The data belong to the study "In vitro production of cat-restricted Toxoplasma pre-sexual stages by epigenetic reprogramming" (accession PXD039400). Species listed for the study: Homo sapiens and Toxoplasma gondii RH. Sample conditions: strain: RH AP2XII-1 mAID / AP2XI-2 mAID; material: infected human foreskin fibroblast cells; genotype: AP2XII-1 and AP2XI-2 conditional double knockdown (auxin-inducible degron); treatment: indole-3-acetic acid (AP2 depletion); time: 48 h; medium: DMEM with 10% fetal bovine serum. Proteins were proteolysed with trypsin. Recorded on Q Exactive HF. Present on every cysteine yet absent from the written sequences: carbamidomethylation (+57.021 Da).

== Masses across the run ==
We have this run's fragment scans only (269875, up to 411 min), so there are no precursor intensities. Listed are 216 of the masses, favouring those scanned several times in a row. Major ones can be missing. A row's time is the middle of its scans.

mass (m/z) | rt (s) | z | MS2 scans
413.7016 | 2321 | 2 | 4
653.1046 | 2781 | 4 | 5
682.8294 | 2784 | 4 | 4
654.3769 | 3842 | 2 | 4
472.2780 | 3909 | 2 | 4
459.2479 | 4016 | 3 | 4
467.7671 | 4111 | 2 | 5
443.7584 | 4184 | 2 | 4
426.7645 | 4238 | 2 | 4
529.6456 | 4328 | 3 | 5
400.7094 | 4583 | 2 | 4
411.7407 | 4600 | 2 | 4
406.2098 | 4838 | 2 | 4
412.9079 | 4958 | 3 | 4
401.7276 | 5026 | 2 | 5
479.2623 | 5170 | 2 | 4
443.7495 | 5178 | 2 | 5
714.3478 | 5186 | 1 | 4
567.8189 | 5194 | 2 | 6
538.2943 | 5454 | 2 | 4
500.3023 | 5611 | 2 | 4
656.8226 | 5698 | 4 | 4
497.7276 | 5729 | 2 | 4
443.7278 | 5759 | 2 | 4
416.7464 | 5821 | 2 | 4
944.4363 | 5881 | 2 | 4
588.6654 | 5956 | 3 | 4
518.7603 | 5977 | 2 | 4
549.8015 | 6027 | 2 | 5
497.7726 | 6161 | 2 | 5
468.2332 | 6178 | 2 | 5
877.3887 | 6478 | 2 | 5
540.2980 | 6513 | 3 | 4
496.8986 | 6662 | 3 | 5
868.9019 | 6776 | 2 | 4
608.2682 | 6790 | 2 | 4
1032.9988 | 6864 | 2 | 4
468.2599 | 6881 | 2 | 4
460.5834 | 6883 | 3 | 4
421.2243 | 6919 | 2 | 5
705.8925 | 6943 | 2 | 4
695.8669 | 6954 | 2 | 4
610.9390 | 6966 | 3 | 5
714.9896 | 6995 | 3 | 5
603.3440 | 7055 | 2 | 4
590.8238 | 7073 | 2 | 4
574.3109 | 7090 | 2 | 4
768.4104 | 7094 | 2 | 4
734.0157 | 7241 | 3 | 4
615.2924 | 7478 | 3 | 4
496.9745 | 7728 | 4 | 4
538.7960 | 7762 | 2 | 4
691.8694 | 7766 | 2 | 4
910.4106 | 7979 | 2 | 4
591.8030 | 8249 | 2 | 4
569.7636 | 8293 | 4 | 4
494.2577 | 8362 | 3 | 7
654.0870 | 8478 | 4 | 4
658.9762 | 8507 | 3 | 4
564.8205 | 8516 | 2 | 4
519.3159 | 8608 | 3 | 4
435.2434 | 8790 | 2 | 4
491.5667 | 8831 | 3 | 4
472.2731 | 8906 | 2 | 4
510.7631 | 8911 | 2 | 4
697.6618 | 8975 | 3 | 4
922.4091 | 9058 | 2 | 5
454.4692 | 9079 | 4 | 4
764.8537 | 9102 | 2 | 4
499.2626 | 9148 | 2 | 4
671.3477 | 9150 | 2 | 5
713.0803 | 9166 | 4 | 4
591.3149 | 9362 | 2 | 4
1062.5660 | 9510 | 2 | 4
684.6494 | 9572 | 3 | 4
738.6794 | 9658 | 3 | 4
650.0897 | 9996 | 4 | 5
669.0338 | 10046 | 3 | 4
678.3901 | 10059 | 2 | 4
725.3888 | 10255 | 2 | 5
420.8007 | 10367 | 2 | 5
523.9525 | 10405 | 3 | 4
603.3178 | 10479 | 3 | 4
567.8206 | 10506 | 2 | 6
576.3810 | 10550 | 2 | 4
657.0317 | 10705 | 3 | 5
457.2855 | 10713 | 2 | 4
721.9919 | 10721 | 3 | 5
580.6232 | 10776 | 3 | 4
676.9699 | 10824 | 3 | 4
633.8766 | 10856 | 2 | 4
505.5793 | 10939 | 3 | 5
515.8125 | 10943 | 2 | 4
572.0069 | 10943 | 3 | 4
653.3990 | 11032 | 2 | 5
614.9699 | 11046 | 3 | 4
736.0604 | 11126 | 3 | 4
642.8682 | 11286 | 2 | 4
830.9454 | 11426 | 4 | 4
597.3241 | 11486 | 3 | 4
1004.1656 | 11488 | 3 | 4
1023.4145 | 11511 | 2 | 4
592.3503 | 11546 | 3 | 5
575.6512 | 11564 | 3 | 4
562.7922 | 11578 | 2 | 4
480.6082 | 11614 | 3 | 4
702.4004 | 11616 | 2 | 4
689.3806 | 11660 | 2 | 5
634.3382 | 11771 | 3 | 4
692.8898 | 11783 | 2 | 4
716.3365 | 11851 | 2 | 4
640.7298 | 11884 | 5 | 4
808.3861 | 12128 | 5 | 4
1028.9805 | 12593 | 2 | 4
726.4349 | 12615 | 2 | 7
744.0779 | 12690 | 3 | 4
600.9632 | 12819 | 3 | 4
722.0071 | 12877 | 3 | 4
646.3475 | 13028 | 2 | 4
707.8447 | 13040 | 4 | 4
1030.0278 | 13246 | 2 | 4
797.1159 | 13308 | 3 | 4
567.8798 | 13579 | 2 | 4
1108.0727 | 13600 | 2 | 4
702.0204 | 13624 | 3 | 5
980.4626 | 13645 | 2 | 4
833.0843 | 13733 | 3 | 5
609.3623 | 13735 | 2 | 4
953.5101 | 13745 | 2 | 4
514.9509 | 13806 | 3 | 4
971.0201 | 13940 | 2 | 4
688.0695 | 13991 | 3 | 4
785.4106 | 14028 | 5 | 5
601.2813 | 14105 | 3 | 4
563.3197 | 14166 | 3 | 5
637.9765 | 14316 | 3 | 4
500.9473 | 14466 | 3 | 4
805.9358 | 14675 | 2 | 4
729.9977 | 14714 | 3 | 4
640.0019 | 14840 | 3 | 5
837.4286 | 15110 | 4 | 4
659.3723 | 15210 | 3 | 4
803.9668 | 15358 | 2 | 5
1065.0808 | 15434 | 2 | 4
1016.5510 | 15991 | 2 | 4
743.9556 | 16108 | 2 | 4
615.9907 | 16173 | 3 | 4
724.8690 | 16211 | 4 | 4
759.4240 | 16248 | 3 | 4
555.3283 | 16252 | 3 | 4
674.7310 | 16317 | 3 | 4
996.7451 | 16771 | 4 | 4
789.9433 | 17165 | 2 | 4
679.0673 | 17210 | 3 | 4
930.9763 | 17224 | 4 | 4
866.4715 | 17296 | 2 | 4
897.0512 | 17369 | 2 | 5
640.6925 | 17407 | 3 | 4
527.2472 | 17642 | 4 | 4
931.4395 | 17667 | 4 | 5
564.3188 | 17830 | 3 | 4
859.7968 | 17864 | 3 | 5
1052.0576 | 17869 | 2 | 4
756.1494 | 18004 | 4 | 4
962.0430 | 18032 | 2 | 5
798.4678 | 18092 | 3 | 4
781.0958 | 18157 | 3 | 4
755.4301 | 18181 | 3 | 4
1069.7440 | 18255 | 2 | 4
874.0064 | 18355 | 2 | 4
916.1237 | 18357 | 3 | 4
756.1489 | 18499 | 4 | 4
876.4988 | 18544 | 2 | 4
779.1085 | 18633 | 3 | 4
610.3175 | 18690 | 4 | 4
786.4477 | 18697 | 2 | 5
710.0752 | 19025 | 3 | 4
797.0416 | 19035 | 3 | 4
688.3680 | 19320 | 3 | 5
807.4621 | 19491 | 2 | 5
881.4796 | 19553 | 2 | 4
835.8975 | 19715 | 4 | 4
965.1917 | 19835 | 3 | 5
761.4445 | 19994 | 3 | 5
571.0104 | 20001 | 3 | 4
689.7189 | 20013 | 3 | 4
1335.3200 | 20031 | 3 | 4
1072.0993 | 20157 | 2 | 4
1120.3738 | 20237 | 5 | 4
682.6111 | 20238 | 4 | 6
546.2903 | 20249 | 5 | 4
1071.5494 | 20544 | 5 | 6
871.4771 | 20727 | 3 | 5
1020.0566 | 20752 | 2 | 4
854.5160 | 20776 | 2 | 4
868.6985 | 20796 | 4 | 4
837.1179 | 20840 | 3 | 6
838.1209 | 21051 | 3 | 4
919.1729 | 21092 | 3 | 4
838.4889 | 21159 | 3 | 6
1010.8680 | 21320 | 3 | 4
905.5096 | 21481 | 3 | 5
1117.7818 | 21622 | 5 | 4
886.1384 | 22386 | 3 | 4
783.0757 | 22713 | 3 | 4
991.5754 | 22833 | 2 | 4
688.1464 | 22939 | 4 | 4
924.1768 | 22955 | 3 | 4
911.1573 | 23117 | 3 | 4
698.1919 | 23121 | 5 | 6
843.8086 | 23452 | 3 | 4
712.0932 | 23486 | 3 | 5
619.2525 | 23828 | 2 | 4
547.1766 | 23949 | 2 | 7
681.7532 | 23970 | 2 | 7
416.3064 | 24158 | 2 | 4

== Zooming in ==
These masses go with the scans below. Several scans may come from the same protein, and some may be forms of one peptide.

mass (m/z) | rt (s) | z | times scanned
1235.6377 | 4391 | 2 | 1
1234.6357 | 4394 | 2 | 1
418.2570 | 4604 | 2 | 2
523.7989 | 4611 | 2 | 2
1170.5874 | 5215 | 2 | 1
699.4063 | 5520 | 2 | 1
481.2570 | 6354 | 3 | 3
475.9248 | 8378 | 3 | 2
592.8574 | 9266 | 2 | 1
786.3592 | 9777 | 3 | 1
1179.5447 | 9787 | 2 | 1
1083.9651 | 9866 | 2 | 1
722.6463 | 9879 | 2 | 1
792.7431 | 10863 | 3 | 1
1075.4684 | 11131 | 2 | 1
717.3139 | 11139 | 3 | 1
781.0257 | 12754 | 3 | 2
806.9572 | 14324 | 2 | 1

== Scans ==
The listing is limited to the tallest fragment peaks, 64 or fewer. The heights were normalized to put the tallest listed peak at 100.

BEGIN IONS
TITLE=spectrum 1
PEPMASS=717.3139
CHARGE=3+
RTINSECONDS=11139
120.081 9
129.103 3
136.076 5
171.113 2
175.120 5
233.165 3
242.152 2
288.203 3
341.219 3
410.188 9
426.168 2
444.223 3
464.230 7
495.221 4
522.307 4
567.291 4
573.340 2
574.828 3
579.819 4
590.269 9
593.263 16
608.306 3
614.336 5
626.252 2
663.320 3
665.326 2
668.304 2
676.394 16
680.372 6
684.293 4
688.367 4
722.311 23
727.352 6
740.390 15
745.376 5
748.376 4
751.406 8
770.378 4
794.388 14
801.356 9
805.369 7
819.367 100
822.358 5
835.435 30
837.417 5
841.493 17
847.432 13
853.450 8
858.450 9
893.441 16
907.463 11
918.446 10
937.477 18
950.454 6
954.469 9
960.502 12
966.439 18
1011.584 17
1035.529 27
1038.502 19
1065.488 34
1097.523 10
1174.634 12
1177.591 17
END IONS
Best match: LFYDEAMQDAFPEEGTMR
Estimated confidence: 90%
From: Myosin light chain 2, putative (BN1205_054400, V5B269, Toxoplasma gondii)
Ions assigned: 120.081 = F immonium; 136.076 = Y immonium; 175.120 = y1+; 233.165 = a2+; 410.188 = y7++; 426.168 = internal FYD; 464.230 = y4+; 668.304 = b5+; 722.311 = y6+; 801.356 = y7-H2O+; 819.367 = y7+; 966.439 = y8+

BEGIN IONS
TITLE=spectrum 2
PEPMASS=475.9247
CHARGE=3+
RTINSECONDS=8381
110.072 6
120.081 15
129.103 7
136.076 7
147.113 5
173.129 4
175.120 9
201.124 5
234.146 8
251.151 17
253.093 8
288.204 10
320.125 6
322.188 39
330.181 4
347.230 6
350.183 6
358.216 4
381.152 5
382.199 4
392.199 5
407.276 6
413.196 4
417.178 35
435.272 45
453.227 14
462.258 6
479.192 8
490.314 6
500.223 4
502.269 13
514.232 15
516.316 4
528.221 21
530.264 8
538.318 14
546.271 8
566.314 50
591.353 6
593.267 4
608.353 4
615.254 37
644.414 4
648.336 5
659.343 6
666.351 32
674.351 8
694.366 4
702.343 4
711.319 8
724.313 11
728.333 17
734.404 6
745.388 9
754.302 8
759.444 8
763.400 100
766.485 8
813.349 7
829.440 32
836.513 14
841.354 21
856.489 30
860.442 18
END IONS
Best match: LHALMPPGFDISK
Estimated confidence: 99%
From: Myosin light chain 2, putative (BN1205_054400, V5B269, Toxoplasma gondii)
Ions assigned: 110.072 = H immonium; 120.081 = F immonium; 129.103 = y1-H2O+; 147.113 = y1+; 173.129 = internal IS-CO; 201.124 = internal IS; 234.146 = y2+; 251.151 = b2+; 320.125 = internal GFD; 322.188 = b3+; 347.230 = y3+; 382.199 = y7++; 407.276 = a4+; 417.178 = internal PGFD; 435.272 = b4+; 453.227 = internal HALM; 462.258 = y4+; 514.232 = internal PPGFD; 530.264 = internal PGFDI; 538.318 = a5+; 566.314 = b5+; 648.336 = y6-H2O+; 666.351 = y6+; 745.388 = y7-H2O+; 763.400 = y7+

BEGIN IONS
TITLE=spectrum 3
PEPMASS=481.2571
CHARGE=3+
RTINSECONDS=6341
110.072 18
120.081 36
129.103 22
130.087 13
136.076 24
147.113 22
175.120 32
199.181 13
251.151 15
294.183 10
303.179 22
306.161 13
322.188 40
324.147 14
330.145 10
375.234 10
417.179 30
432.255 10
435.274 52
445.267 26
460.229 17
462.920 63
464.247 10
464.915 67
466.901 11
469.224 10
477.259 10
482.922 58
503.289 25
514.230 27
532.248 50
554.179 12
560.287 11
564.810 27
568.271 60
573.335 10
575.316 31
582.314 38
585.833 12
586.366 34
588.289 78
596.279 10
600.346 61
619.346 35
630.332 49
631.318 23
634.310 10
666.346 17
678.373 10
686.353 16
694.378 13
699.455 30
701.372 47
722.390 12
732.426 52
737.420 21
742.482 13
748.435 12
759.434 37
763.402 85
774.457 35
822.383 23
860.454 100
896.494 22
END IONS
Compared with scan 2, this peptide measures about 16.00 Da heavier. Shared peaks include that scan's b2+, b3+, b4+, y1+, y6+ and y7+. Shifted by that mass: scan 2's b5+ to 582.314.
Best match: LHALM[Oxidation]PPGFDISK
Estimated confidence: 99%
From: Myosin light chain 2, putative (BN1205_054400, V5B269, Toxoplasma gondii)
Ions assigned: 110.072 = H immonium; 120.081 = F immonium; 129.103 = y1-H2O+; 130.087 = y1-NH3+; 147.113 = y1+; 251.151 = b2+; 322.188 = b3+; 417.179 = internal PGFD; 435.274 = b4+; 469.224 = internal HALM[Oxidation]; 514.230 = internal PPGFD; 582.314 = b5+; 666.346 = y6+; 763.402 = y7+; 860.454 = y8+

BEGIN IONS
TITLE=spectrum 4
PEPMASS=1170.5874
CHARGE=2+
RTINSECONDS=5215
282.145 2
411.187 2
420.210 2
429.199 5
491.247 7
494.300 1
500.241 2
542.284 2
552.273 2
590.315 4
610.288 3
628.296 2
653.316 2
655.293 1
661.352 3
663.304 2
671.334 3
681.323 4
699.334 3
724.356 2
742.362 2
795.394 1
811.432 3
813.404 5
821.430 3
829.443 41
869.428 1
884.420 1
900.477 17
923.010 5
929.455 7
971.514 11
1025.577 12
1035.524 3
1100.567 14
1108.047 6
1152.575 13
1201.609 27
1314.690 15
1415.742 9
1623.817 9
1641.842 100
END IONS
Best match: AGAAPTTEPETLTEAAPAAVAGSEK
Estimated confidence: 99%
From: Myosin light chain 2, putative (BN1205_054400, V5B269, Toxoplasma gondii)
Ions assigned: 420.210 = y4+; 429.199 = internal PTTE; 491.247 = y5+; 542.284 = internal PETLT; 552.273 = b7-H2O+; 590.315 = y6+; 655.293 = internal PTTEPE; 661.352 = y7+; 671.334 = a8+; 681.323 = b8-H2O+; 699.334 = b8+; 811.432 = y9-H2O+; 821.430 = y17++; 829.443 = y9+; 900.477 = y10+; 971.514 = y11+; 1035.524 = y21++; 1100.567 = y12+; 1201.609 = y13+; 1314.690 = y14+; 1415.742 = y15+; 1623.817 = y17-H2O+; 1641.842 = y17+

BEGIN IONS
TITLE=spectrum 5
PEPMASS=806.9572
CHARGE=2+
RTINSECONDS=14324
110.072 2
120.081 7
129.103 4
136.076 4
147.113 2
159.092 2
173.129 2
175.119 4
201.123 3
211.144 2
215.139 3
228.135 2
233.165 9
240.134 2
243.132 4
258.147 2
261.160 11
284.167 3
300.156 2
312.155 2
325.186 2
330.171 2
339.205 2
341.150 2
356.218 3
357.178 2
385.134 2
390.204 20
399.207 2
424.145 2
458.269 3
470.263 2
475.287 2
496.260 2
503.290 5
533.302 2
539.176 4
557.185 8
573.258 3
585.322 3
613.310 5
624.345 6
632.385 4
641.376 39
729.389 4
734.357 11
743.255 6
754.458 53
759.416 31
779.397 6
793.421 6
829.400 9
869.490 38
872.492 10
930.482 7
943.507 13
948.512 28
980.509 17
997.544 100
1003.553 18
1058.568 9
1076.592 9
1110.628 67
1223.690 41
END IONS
Best match: FLELIQDLPLQQR
Estimated confidence: 99%
From: ATP-dependent RNA helicase (TGVEG_268290, V4ZN05, Toxoplasma gondii)
Ions assigned: 120.081 = F immonium; 175.119 = y1+; 211.144 = internal LP; 215.139 = internal LE-CO; 233.165 = a2+; 243.132 = internal LE; 261.160 = b2+; 339.205 = internal PLQ; 356.218 = internal LEL; 357.178 = internal IQD; 390.204 = b3+; 470.263 = internal LIQD; 503.290 = b4+; 624.345 = y5-NH3+; 641.376 = y5+; 754.458 = y6+; 869.490 = y7+; 980.509 = y8-NH3+; 997.544 = y8+; 1110.628 = y9+

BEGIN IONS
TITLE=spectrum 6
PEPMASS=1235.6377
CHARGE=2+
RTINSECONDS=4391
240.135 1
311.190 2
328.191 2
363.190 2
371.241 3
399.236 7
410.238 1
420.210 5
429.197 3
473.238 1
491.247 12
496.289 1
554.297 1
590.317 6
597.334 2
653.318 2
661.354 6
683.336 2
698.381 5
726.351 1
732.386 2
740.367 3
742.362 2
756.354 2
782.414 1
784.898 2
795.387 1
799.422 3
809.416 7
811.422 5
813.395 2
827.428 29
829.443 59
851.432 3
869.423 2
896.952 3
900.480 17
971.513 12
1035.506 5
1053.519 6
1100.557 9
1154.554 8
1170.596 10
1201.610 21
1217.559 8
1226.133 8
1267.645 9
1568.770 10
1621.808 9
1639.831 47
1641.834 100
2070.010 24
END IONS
Best match: KAGAAPTTEPETLTEAAPAAVAGSEK via the M+2 peak
Estimated confidence: 99%
From: Myosin light chain 2, putative (BN1205_054400, V5B269, Toxoplasma gondii)
Ions assigned: 240.135 = b3-NH3+; 363.190 = y3+; 371.241 = a5+; 399.236 = b5+; 410.238 = internal PAAVA; 420.210 = y4+; 429.197 = internal PTTE; 473.238 = y5-H2O+; 491.247 = y5+; 496.289 = b6+; 590.317 = y6+; 597.334 = b7+; 661.354 = y7+; 698.381 = b8+; 732.386 = y8+; 740.367 = b15-H2O++; 784.898 = b16++; 809.416 = b9-H2O+; 811.422 = y9-H2O+; 827.428 = b9+; 829.443 = y9+; 900.480 = y10+; 971.513 = y11+; 1035.506 = y21++; 1053.519 = b11+; 1100.557 = y12+; 1154.554 = b12+; 1170.596 = y25++; 1201.610 = y13+; 1226.133 = p-NH3++; 1267.645 = b13+; 1568.770 = b16+; 1621.808 = b17-H2O+; 1639.831 = b17+; 1641.834 = y17+; 2070.010 = y21+

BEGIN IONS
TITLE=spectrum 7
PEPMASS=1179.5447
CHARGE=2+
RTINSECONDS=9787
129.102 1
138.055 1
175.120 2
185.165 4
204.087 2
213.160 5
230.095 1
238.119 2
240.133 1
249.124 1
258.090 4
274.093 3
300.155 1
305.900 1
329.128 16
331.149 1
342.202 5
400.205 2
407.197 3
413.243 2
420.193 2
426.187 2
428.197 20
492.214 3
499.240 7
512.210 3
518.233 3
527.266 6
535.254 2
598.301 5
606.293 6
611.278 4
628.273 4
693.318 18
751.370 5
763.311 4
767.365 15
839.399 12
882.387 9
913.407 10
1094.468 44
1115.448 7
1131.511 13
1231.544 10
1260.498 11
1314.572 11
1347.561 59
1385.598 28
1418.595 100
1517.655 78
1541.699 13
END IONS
Best match: TFQDFLGVAM[Oxidation]HPDDTQESFR via the M+1 peak
Estimated confidence: 65%
From: Myosin light chain 2, putative (BN1205_054400, V5B269, Toxoplasma gondii), if the peptide is right
Ions assigned: 175.120 = y1+; 249.124 = b2+; 492.214 = b4+; 767.365 = y6+; 882.387 = y7+; 1094.468 = y9+; 1231.544 = y10+; 1314.572 = y11-CH4SO+; 1541.699 = y14-CH4SO+

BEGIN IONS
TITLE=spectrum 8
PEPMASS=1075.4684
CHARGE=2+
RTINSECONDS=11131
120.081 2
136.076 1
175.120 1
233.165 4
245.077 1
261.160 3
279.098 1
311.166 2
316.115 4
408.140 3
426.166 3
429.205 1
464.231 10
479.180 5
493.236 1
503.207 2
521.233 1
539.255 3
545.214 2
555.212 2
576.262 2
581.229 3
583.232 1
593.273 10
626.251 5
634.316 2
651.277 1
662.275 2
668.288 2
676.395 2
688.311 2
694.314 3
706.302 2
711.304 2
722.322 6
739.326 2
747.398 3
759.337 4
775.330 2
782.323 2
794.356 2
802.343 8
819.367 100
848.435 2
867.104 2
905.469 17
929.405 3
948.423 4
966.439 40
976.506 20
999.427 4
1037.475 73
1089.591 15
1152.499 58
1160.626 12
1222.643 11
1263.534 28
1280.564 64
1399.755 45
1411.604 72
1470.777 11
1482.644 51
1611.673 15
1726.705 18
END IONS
Same neutral mass as scan 1, in a different charge state and at about the same time. Recurring here: that scan's b5+, y1+, y4+, y6+, y7+ and y8+.
Best match: LFYDEAMQDAFPEEGTMR
Estimated confidence: 99%
From: Myosin light chain 2, putative (BN1205_054400, V5B269, Toxoplasma gondii)
Ions assigned: 120.081 = F immonium; 136.076 = Y immonium; 175.120 = y1+; 233.165 = a2+; 245.077 = internal DE; 261.160 = b2+; 279.098 = internal YD; 316.115 = internal DEA; 408.140 = internal YDE; 426.166 = internal FYD; 464.231 = y4+; 479.180 = internal YDEA; 521.233 = b4-H2O+; 539.255 = b4+; 555.212 = internal FYDE; 593.273 = y5+; 668.288 = b5+; 706.302 = y12++; 722.322 = y6+; 739.326 = b6+; 802.343 = y7-NH3+; 819.367 = y7+; 948.423 = y8-H2O+; 966.439 = y8+; 1037.475 = y9+; 1152.499 = y10+; 1263.534 = y11-NH3+; 1280.564 = y11+; 1411.604 = y12+; 1482.644 = y13+; 1611.673 = y14+; 1726.705 = y15+

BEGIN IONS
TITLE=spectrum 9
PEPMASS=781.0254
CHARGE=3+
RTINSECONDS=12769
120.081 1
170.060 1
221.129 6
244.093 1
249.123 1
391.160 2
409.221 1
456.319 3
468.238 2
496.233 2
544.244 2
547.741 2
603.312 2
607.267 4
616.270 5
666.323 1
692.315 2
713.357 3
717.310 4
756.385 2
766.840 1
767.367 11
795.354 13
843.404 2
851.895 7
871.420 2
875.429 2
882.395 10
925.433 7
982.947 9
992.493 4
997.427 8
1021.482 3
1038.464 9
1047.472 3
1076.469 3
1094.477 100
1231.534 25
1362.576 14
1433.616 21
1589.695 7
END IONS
Best match: TFQDFLGVAMHPDDTQESFR
Estimated confidence: 99%
From: Myosin light chain 2, putative (BN1205_054400, V5B269, Toxoplasma gondii)
Ions assigned: 120.081 = F immonium; 221.129 = a2+; 244.093 = internal QD; 249.123 = b2+; 391.160 = internal FQD; 409.221 = y3+; 547.741 = y9++; 607.267 = y10-H2O++; 616.270 = y10++; 666.323 = y5+; 717.310 = y12++; 766.840 = y13++; 767.367 = y6+; 795.354 = y14++; 851.895 = y15++; 882.395 = y7+; 925.433 = y16++; 982.947 = y17++; 997.427 = y8+; 1038.464 = y18-NH3++; 1076.469 = y9-H2O+; 1094.477 = y9+; 1231.534 = y10+; 1362.576 = y11+; 1433.616 = y12+; 1589.695 = y14+

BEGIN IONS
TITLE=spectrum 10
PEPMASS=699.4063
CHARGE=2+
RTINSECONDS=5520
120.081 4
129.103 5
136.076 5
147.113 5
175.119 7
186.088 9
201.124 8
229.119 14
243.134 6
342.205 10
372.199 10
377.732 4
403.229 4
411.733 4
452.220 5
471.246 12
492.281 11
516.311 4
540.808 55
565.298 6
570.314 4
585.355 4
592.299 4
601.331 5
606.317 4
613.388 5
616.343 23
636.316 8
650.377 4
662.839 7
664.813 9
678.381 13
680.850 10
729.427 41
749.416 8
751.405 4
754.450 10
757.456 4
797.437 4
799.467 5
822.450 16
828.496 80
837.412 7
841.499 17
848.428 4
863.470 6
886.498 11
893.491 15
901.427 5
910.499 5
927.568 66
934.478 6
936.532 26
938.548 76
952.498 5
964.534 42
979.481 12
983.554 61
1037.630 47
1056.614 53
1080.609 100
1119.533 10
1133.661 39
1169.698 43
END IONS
Best match: VELEVVLSRPEK
Estimated confidence: 99%
From: Myosin light chain 2, putative (BN1205_054400, V5B269, Toxoplasma gondii)
Ions assigned: 129.103 = y1-H2O+; 147.113 = y1+; 201.124 = a2+; 229.119 = b2+; 342.205 = b3+; 471.246 = b4+; 570.314 = b5+; 585.355 = y10++; 616.343 = y5+; 729.427 = y6+; 828.496 = y7+; 927.568 = y8+; 1056.614 = y9+; 1169.698 = y10+

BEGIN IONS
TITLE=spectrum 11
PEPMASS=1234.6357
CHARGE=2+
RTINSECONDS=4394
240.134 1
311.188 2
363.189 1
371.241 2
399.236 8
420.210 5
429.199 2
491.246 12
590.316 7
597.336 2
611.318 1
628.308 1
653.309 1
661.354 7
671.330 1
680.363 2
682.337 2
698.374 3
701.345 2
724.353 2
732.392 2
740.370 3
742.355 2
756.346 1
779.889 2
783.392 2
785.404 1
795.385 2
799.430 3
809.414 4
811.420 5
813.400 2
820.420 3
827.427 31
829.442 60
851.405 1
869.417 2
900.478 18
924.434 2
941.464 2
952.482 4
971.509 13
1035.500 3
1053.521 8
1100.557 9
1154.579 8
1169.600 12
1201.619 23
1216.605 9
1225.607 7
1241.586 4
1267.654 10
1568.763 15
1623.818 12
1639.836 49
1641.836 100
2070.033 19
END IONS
Compared with scan 4, this peptide measures about 128.10 Da heavier. Shared peaks include scan 4's y6+, y7+, y9+, y10+, y11+, y12+, y13+ and y17+. Shifted by that mass: scan 4's b8+ to 827.427 (b9+ here).
Best match: KAGAAPTTEPETLTEAAPAAVAGSEK
Estimated confidence: 99%
From: Myosin light chain 2, putative (BN1205_054400, V5B269, Toxoplasma gondii)
Ions assigned: 240.134 = b3-NH3+; 363.189 = y3+; 371.241 = a5+; 399.236 = b5+; 420.210 = y4+; 429.199 = internal PTTE; 491.246 = y5+; 590.316 = y6+; 597.336 = b7+; 661.354 = y7+; 671.330 = internal PETLTE; 680.363 = b8-H2O+; 698.374 = b8+; 732.392 = y8+; 740.370 = b15-H2O++; 799.430 = a9+; 809.414 = b9-H2O+; 811.420 = y9-H2O+; 820.420 = b17++; 827.427 = b9+; 829.442 = y9+; 900.478 = y10+; 971.509 = y11+; 1035.500 = y21++; 1053.521 = b11+; 1100.557 = y12+; 1154.579 = b12+; 1201.619 = y13+; 1225.607 = p-H2O++; 1267.654 = b13+; 1568.763 = b16+; 1623.818 = y17-H2O+; 1639.836 = b17+; 1641.836 = y17+; 2070.033 = y21+

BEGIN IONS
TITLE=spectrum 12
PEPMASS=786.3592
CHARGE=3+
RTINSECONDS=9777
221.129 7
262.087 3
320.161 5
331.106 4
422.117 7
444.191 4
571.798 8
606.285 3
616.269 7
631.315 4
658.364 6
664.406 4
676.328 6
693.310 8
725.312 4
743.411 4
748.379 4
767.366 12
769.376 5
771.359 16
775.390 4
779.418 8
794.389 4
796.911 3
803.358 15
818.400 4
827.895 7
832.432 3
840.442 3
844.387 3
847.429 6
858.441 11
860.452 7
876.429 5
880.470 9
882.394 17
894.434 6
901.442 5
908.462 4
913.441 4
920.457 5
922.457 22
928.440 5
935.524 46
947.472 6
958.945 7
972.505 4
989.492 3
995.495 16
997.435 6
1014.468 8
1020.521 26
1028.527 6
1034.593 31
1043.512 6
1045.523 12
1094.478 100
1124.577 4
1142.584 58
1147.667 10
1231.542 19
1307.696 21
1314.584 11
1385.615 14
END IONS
Relative to scan 9, this peptide measures about 16.00 Da heavier. Recurring here: scan 9's y6+, y7+, y8+, y9+, y10+ and y10++. Shifted by that mass, divided by the ion's charge: that scan's y12++ to 725.312, y14++ to 803.358.
Best match: TFQDFLGVAM[Oxidation]HPDDTQESFR
Estimated confidence: 90%
From: Myosin light chain 2, putative (BN1205_054400, V5B269, Toxoplasma gondii)
Ions assigned: 221.129 = a2+; 616.269 = y10++; 693.310 = y12-CH4SO++; 725.312 = y12++; 767.366 = y6+; 771.359 = y14-CH4SO++; 803.358 = y14++; 882.394 = y7+; 908.462 = b8+; 997.435 = y8+; 1094.478 = y9+; 1231.542 = y10+; 1314.584 = y11-CH4SO+; 1385.615 = y12-CH4SO+

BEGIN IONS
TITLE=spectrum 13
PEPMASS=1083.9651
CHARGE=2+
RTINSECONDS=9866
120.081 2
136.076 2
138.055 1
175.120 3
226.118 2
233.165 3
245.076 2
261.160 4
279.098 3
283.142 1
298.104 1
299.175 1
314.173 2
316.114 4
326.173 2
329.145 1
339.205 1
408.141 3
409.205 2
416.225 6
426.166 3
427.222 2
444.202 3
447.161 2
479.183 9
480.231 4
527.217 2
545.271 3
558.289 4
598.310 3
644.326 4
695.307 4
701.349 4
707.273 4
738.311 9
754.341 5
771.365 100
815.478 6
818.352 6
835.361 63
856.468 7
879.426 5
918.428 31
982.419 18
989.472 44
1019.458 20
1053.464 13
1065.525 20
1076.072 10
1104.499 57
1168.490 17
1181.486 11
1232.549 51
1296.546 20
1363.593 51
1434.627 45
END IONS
Best match: LFYDEAMQDAFPEEGTM[Oxidation]R via the M+1 peak
Estimated confidence: 99%
From: Myosin light chain 2, putative (BN1205_054400, V5B269, Toxoplasma gondii)
Ions assigned: 120.081 = F immonium; 136.076 = Y immonium; 175.120 = y1+; 233.165 = a2+; 261.160 = b2+; 298.104 = internal DEA-H2O; 316.114 = internal DEA; 408.141 = internal YDE; 416.225 = y4-CH4SO+; 426.166 = internal FYD; 480.231 = y4+; 545.271 = y5-CH4SO+; 738.311 = y6+; 771.365 = y7-CH4SO+; 835.361 = y7+; 918.428 = y8-CH4SO+; 982.419 = y8+; 989.472 = y9-CH4SO+; 1053.464 = y9+; 1104.499 = y10-CH4SO+; 1168.490 = y10+; 1232.549 = y11-CH4SO+; 1296.546 = y11+; 1363.593 = y12-CH4SO+; 1434.627 = y13-CH4SO+

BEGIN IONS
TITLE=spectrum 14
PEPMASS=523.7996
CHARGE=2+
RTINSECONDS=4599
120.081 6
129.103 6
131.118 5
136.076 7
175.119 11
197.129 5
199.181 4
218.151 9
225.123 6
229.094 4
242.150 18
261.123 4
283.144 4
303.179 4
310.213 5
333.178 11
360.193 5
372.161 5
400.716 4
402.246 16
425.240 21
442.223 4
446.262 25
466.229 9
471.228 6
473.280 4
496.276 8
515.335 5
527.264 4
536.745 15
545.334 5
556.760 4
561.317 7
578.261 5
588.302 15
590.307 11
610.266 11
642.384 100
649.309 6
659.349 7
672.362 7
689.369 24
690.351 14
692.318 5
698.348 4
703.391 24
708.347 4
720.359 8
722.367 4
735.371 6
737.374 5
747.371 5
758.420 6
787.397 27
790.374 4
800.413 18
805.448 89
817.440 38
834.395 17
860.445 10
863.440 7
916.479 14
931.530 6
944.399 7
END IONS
Best match: IQYPVLDAK
Estimated confidence: 99%
From: Myosin light chain 2, putative (BN1205_054400, V5B269, Toxoplasma gondii)
Ions assigned: 129.103 = y1-H2O+; 136.076 = Y immonium; 218.151 = y2+; 225.123 = b2-NH3+; 242.150 = b2+; 310.213 = internal PVL; 333.178 = y3+; 360.193 = internal YPV; 425.240 = internal PVLD; 446.262 = y4+; 473.280 = internal YPVL; 496.276 = internal PVLDA; 545.334 = y5+; 642.384 = y6+; 805.448 = y7+; 916.479 = y8-NH3+

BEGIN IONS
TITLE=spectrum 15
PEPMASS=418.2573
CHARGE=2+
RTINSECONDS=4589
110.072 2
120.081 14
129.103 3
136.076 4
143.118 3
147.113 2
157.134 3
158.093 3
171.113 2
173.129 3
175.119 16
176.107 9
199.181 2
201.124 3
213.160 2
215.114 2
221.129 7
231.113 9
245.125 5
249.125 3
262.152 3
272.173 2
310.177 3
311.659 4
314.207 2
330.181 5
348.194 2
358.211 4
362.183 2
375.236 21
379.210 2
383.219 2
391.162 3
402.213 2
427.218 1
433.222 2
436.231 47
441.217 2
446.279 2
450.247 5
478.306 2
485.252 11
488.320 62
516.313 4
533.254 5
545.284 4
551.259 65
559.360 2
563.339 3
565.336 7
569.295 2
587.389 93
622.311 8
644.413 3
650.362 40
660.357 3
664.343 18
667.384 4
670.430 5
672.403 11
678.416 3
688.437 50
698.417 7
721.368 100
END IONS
Best match: FTVIISR
Estimated confidence: 98%
From: Myosin light chain 2, putative (BN1205_054400, V5B269, Toxoplasma gondii)
Ions assigned: 120.081 = F immonium; 158.093 = y1-NH3+; 173.129 = internal TV-CO; 175.119 = y1+; 201.124 = internal TV; 213.160 = internal VI; 221.129 = a2+; 231.113 = b2-H2O+; 245.125 = y2-NH3+; 249.125 = b2+; 262.152 = y2+; 314.207 = internal TVI; 330.181 = b3-H2O+; 348.194 = b3+; 358.211 = y3-NH3+; 375.236 = y3+; 488.320 = y4+; 587.389 = y5+; 670.430 = y6-H2O+; 688.437 = y6+

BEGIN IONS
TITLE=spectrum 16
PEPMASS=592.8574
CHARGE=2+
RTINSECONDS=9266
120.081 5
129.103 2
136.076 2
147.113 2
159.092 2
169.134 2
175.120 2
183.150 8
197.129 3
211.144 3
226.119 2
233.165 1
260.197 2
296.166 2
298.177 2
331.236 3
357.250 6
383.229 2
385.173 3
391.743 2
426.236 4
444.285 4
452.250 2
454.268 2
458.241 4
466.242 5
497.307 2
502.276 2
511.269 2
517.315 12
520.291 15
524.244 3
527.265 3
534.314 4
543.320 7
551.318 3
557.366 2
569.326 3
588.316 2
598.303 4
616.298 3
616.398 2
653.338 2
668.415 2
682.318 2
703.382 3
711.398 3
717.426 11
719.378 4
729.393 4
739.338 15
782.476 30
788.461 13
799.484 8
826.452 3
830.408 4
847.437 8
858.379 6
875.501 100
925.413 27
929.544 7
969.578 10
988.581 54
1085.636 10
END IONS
Best match: VPLSATVWAIK
Estimated confidence: 99%
From: Myosin light chain 2, putative (BN1205_054400, V5B269, Toxoplasma gondii)
Ions assigned: 129.103 = y1-H2O+; 147.113 = y1+; 159.092 = W immonium; 169.134 = a2+; 183.150 = internal PL-CO; 197.129 = b2+; 211.144 = internal PL; 260.197 = y2+; 298.177 = internal PLS; 331.236 = y3+; 458.241 = internal ATVW; 517.315 = y4+; 534.314 = y10-H2O++; 543.320 = y10++; 551.318 = b6-H2O+; 569.326 = b6+; 717.426 = y6+; 788.461 = y7+; 875.501 = y8+; 988.581 = y9+; 1085.636 = y10+
Likely also present: HAPTLAQQFPQLSPLK (3+, m/z 592.67): 357.250 = y3+; 444.285 = y4+; 520.291 = b5+; 557.366 = y5+; 782.476 = y7+; 847.437 = b8+; 929.544 = y8+

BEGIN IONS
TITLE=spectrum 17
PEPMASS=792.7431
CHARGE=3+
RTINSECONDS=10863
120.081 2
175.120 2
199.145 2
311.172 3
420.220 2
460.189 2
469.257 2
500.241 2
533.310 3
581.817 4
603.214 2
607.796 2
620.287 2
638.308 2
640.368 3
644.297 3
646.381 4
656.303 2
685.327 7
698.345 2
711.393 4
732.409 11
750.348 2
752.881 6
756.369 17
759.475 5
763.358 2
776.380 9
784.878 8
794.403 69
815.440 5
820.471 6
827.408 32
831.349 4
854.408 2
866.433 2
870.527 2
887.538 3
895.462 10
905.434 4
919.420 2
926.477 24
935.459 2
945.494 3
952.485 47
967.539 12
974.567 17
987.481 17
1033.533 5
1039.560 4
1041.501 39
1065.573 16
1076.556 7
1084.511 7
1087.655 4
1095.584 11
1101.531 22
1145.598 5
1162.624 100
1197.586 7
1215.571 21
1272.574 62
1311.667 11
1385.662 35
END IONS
Best match: KEQEEFPVNIPLGYSTQQLR
Estimated confidence: 90%
From: Myosin light chain 2, putative (BN1205_054400, V5B269, Toxoplasma gondii)
Ions assigned: 120.081 = F immonium; 175.120 = y1+; 311.172 = internal PVN; 581.817 = y10++; 607.796 = b10++; 644.297 = b5+; 732.409 = y6+; 866.433 = b15++; 895.462 = y7+; 935.459 = y8-NH3+; 952.485 = y8+; 987.481 = b8+; 1065.573 = y9+; 1084.511 = b9-NH3+; 1101.531 = b9+; 1145.598 = y10-NH3+; 1162.624 = y10+; 1197.586 = b10-NH3+; 1311.667 = b11+

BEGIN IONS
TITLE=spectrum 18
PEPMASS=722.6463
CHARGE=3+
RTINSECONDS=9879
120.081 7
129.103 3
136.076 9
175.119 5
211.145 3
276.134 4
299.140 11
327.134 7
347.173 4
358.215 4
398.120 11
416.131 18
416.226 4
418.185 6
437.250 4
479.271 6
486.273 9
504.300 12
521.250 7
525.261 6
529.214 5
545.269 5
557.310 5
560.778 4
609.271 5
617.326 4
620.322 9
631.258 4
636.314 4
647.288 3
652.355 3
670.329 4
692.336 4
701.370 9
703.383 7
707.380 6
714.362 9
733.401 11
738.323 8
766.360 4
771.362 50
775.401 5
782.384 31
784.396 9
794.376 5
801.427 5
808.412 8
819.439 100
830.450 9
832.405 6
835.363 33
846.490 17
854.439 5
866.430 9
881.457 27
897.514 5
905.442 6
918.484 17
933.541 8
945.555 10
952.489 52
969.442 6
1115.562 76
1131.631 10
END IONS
Against scan 8, the neutral mass is about 15.99 Da heavier. Recurring here: that scan's y1+. Shifted by that mass: that scan's y5+ to 609.271, y7+ to 835.363.
Best match: LFYDEAMQDAFPEEGTM[Oxidation]R
Estimated confidence: 60%
From: Myosin light chain 2, putative (BN1205_054400, V5B269, Toxoplasma gondii), if the peptide is right
Ions assigned: 120.081 = F immonium; 136.076 = Y immonium; 175.119 = y1+; 416.226 = y4-CH4SO+; 418.185 = y7++; 545.269 = y5-CH4SO+; 609.271 = y5+; 771.362 = y7-CH4SO+; 835.363 = y7+

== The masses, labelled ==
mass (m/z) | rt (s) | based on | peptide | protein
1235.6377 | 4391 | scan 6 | KAGAAPTTEPETLTEAAPAAVAGSEK via the M+2 peak | Myosin light chain 2, putative (V5B269)
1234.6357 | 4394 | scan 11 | KAGAAPTTEPETLTEAAPAAVAGSEK | Myosin light chain 2, putative (V5B269)
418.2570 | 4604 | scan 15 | FTVIISR | Myosin light chain 2, putative (V5B269)
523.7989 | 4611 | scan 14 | IQYPVLDAK | Myosin light chain 2, putative (V5B269)
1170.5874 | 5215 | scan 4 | AGAAPTTEPETLTEAAPAAVAGSEK | Myosin light chain 2, putative (V5B269)
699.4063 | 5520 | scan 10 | VELEVVLSRPEK | Myosin light chain 2, putative (V5B269)
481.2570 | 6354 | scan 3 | LHALM[Oxidation]PPGFDISK | Myosin light chain 2, putative (V5B269)
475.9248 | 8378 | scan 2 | LHALMPPGFDISK | Myosin light chain 2, putative (V5B269)
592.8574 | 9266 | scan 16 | VPLSATVWAIK | Myosin light chain 2, putative (V5B269)
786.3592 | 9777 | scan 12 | TFQDFLGVAM[Oxidation]HPDDTQESFR | Myosin light chain 2, putative (V5B269)
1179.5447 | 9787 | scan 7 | TFQDFLGVAM[Oxidation]HPDDTQESFR via the M+1 peak (uncertain) | Myosin light chain 2, putative (V5B269), if the peptide is right
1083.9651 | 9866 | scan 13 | LFYDEAMQDAFPEEGTM[Oxidation]R via the M+1 peak | Myosin light chain 2, putative (V5B269)
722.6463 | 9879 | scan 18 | LFYDEAMQDAFPEEGTM[Oxidation]R (uncertain) | Myosin light chain 2, putative (V5B269), if the peptide is right
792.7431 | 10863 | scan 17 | KEQEEFPVNIPLGYSTQQLR | Myosin light chain 2, putative (V5B269)
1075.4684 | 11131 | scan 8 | LFYDEAMQDAFPEEGTMR | Myosin light chain 2, putative (V5B269)
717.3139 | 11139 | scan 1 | LFYDEAMQDAFPEEGTMR | Myosin light chain 2, putative (V5B269)
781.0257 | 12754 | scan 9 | TFQDFLGVAMHPDDTQESFR | Myosin light chain 2, putative (V5B269)
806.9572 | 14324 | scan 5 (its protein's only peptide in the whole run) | FLELIQDLPLQQR | ATP-dependent RNA helicase (V4ZN05) (rests on one peptide)

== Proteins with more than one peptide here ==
- Scans 1, 2, 3, 4, 6, 8, 9, 10, 11, 12, 13, 14, 15, 16 and 17: 10 peptides of Myosin light chain 2, putative (BN1205_054400, V5B269, Toxoplasma gondii). These scans cover residues 35-45, 94-100, 104-115, 125-144, 162-179, 189-236 and 284-303 of its 367 residues. Scans 7 and 18 may belong here too.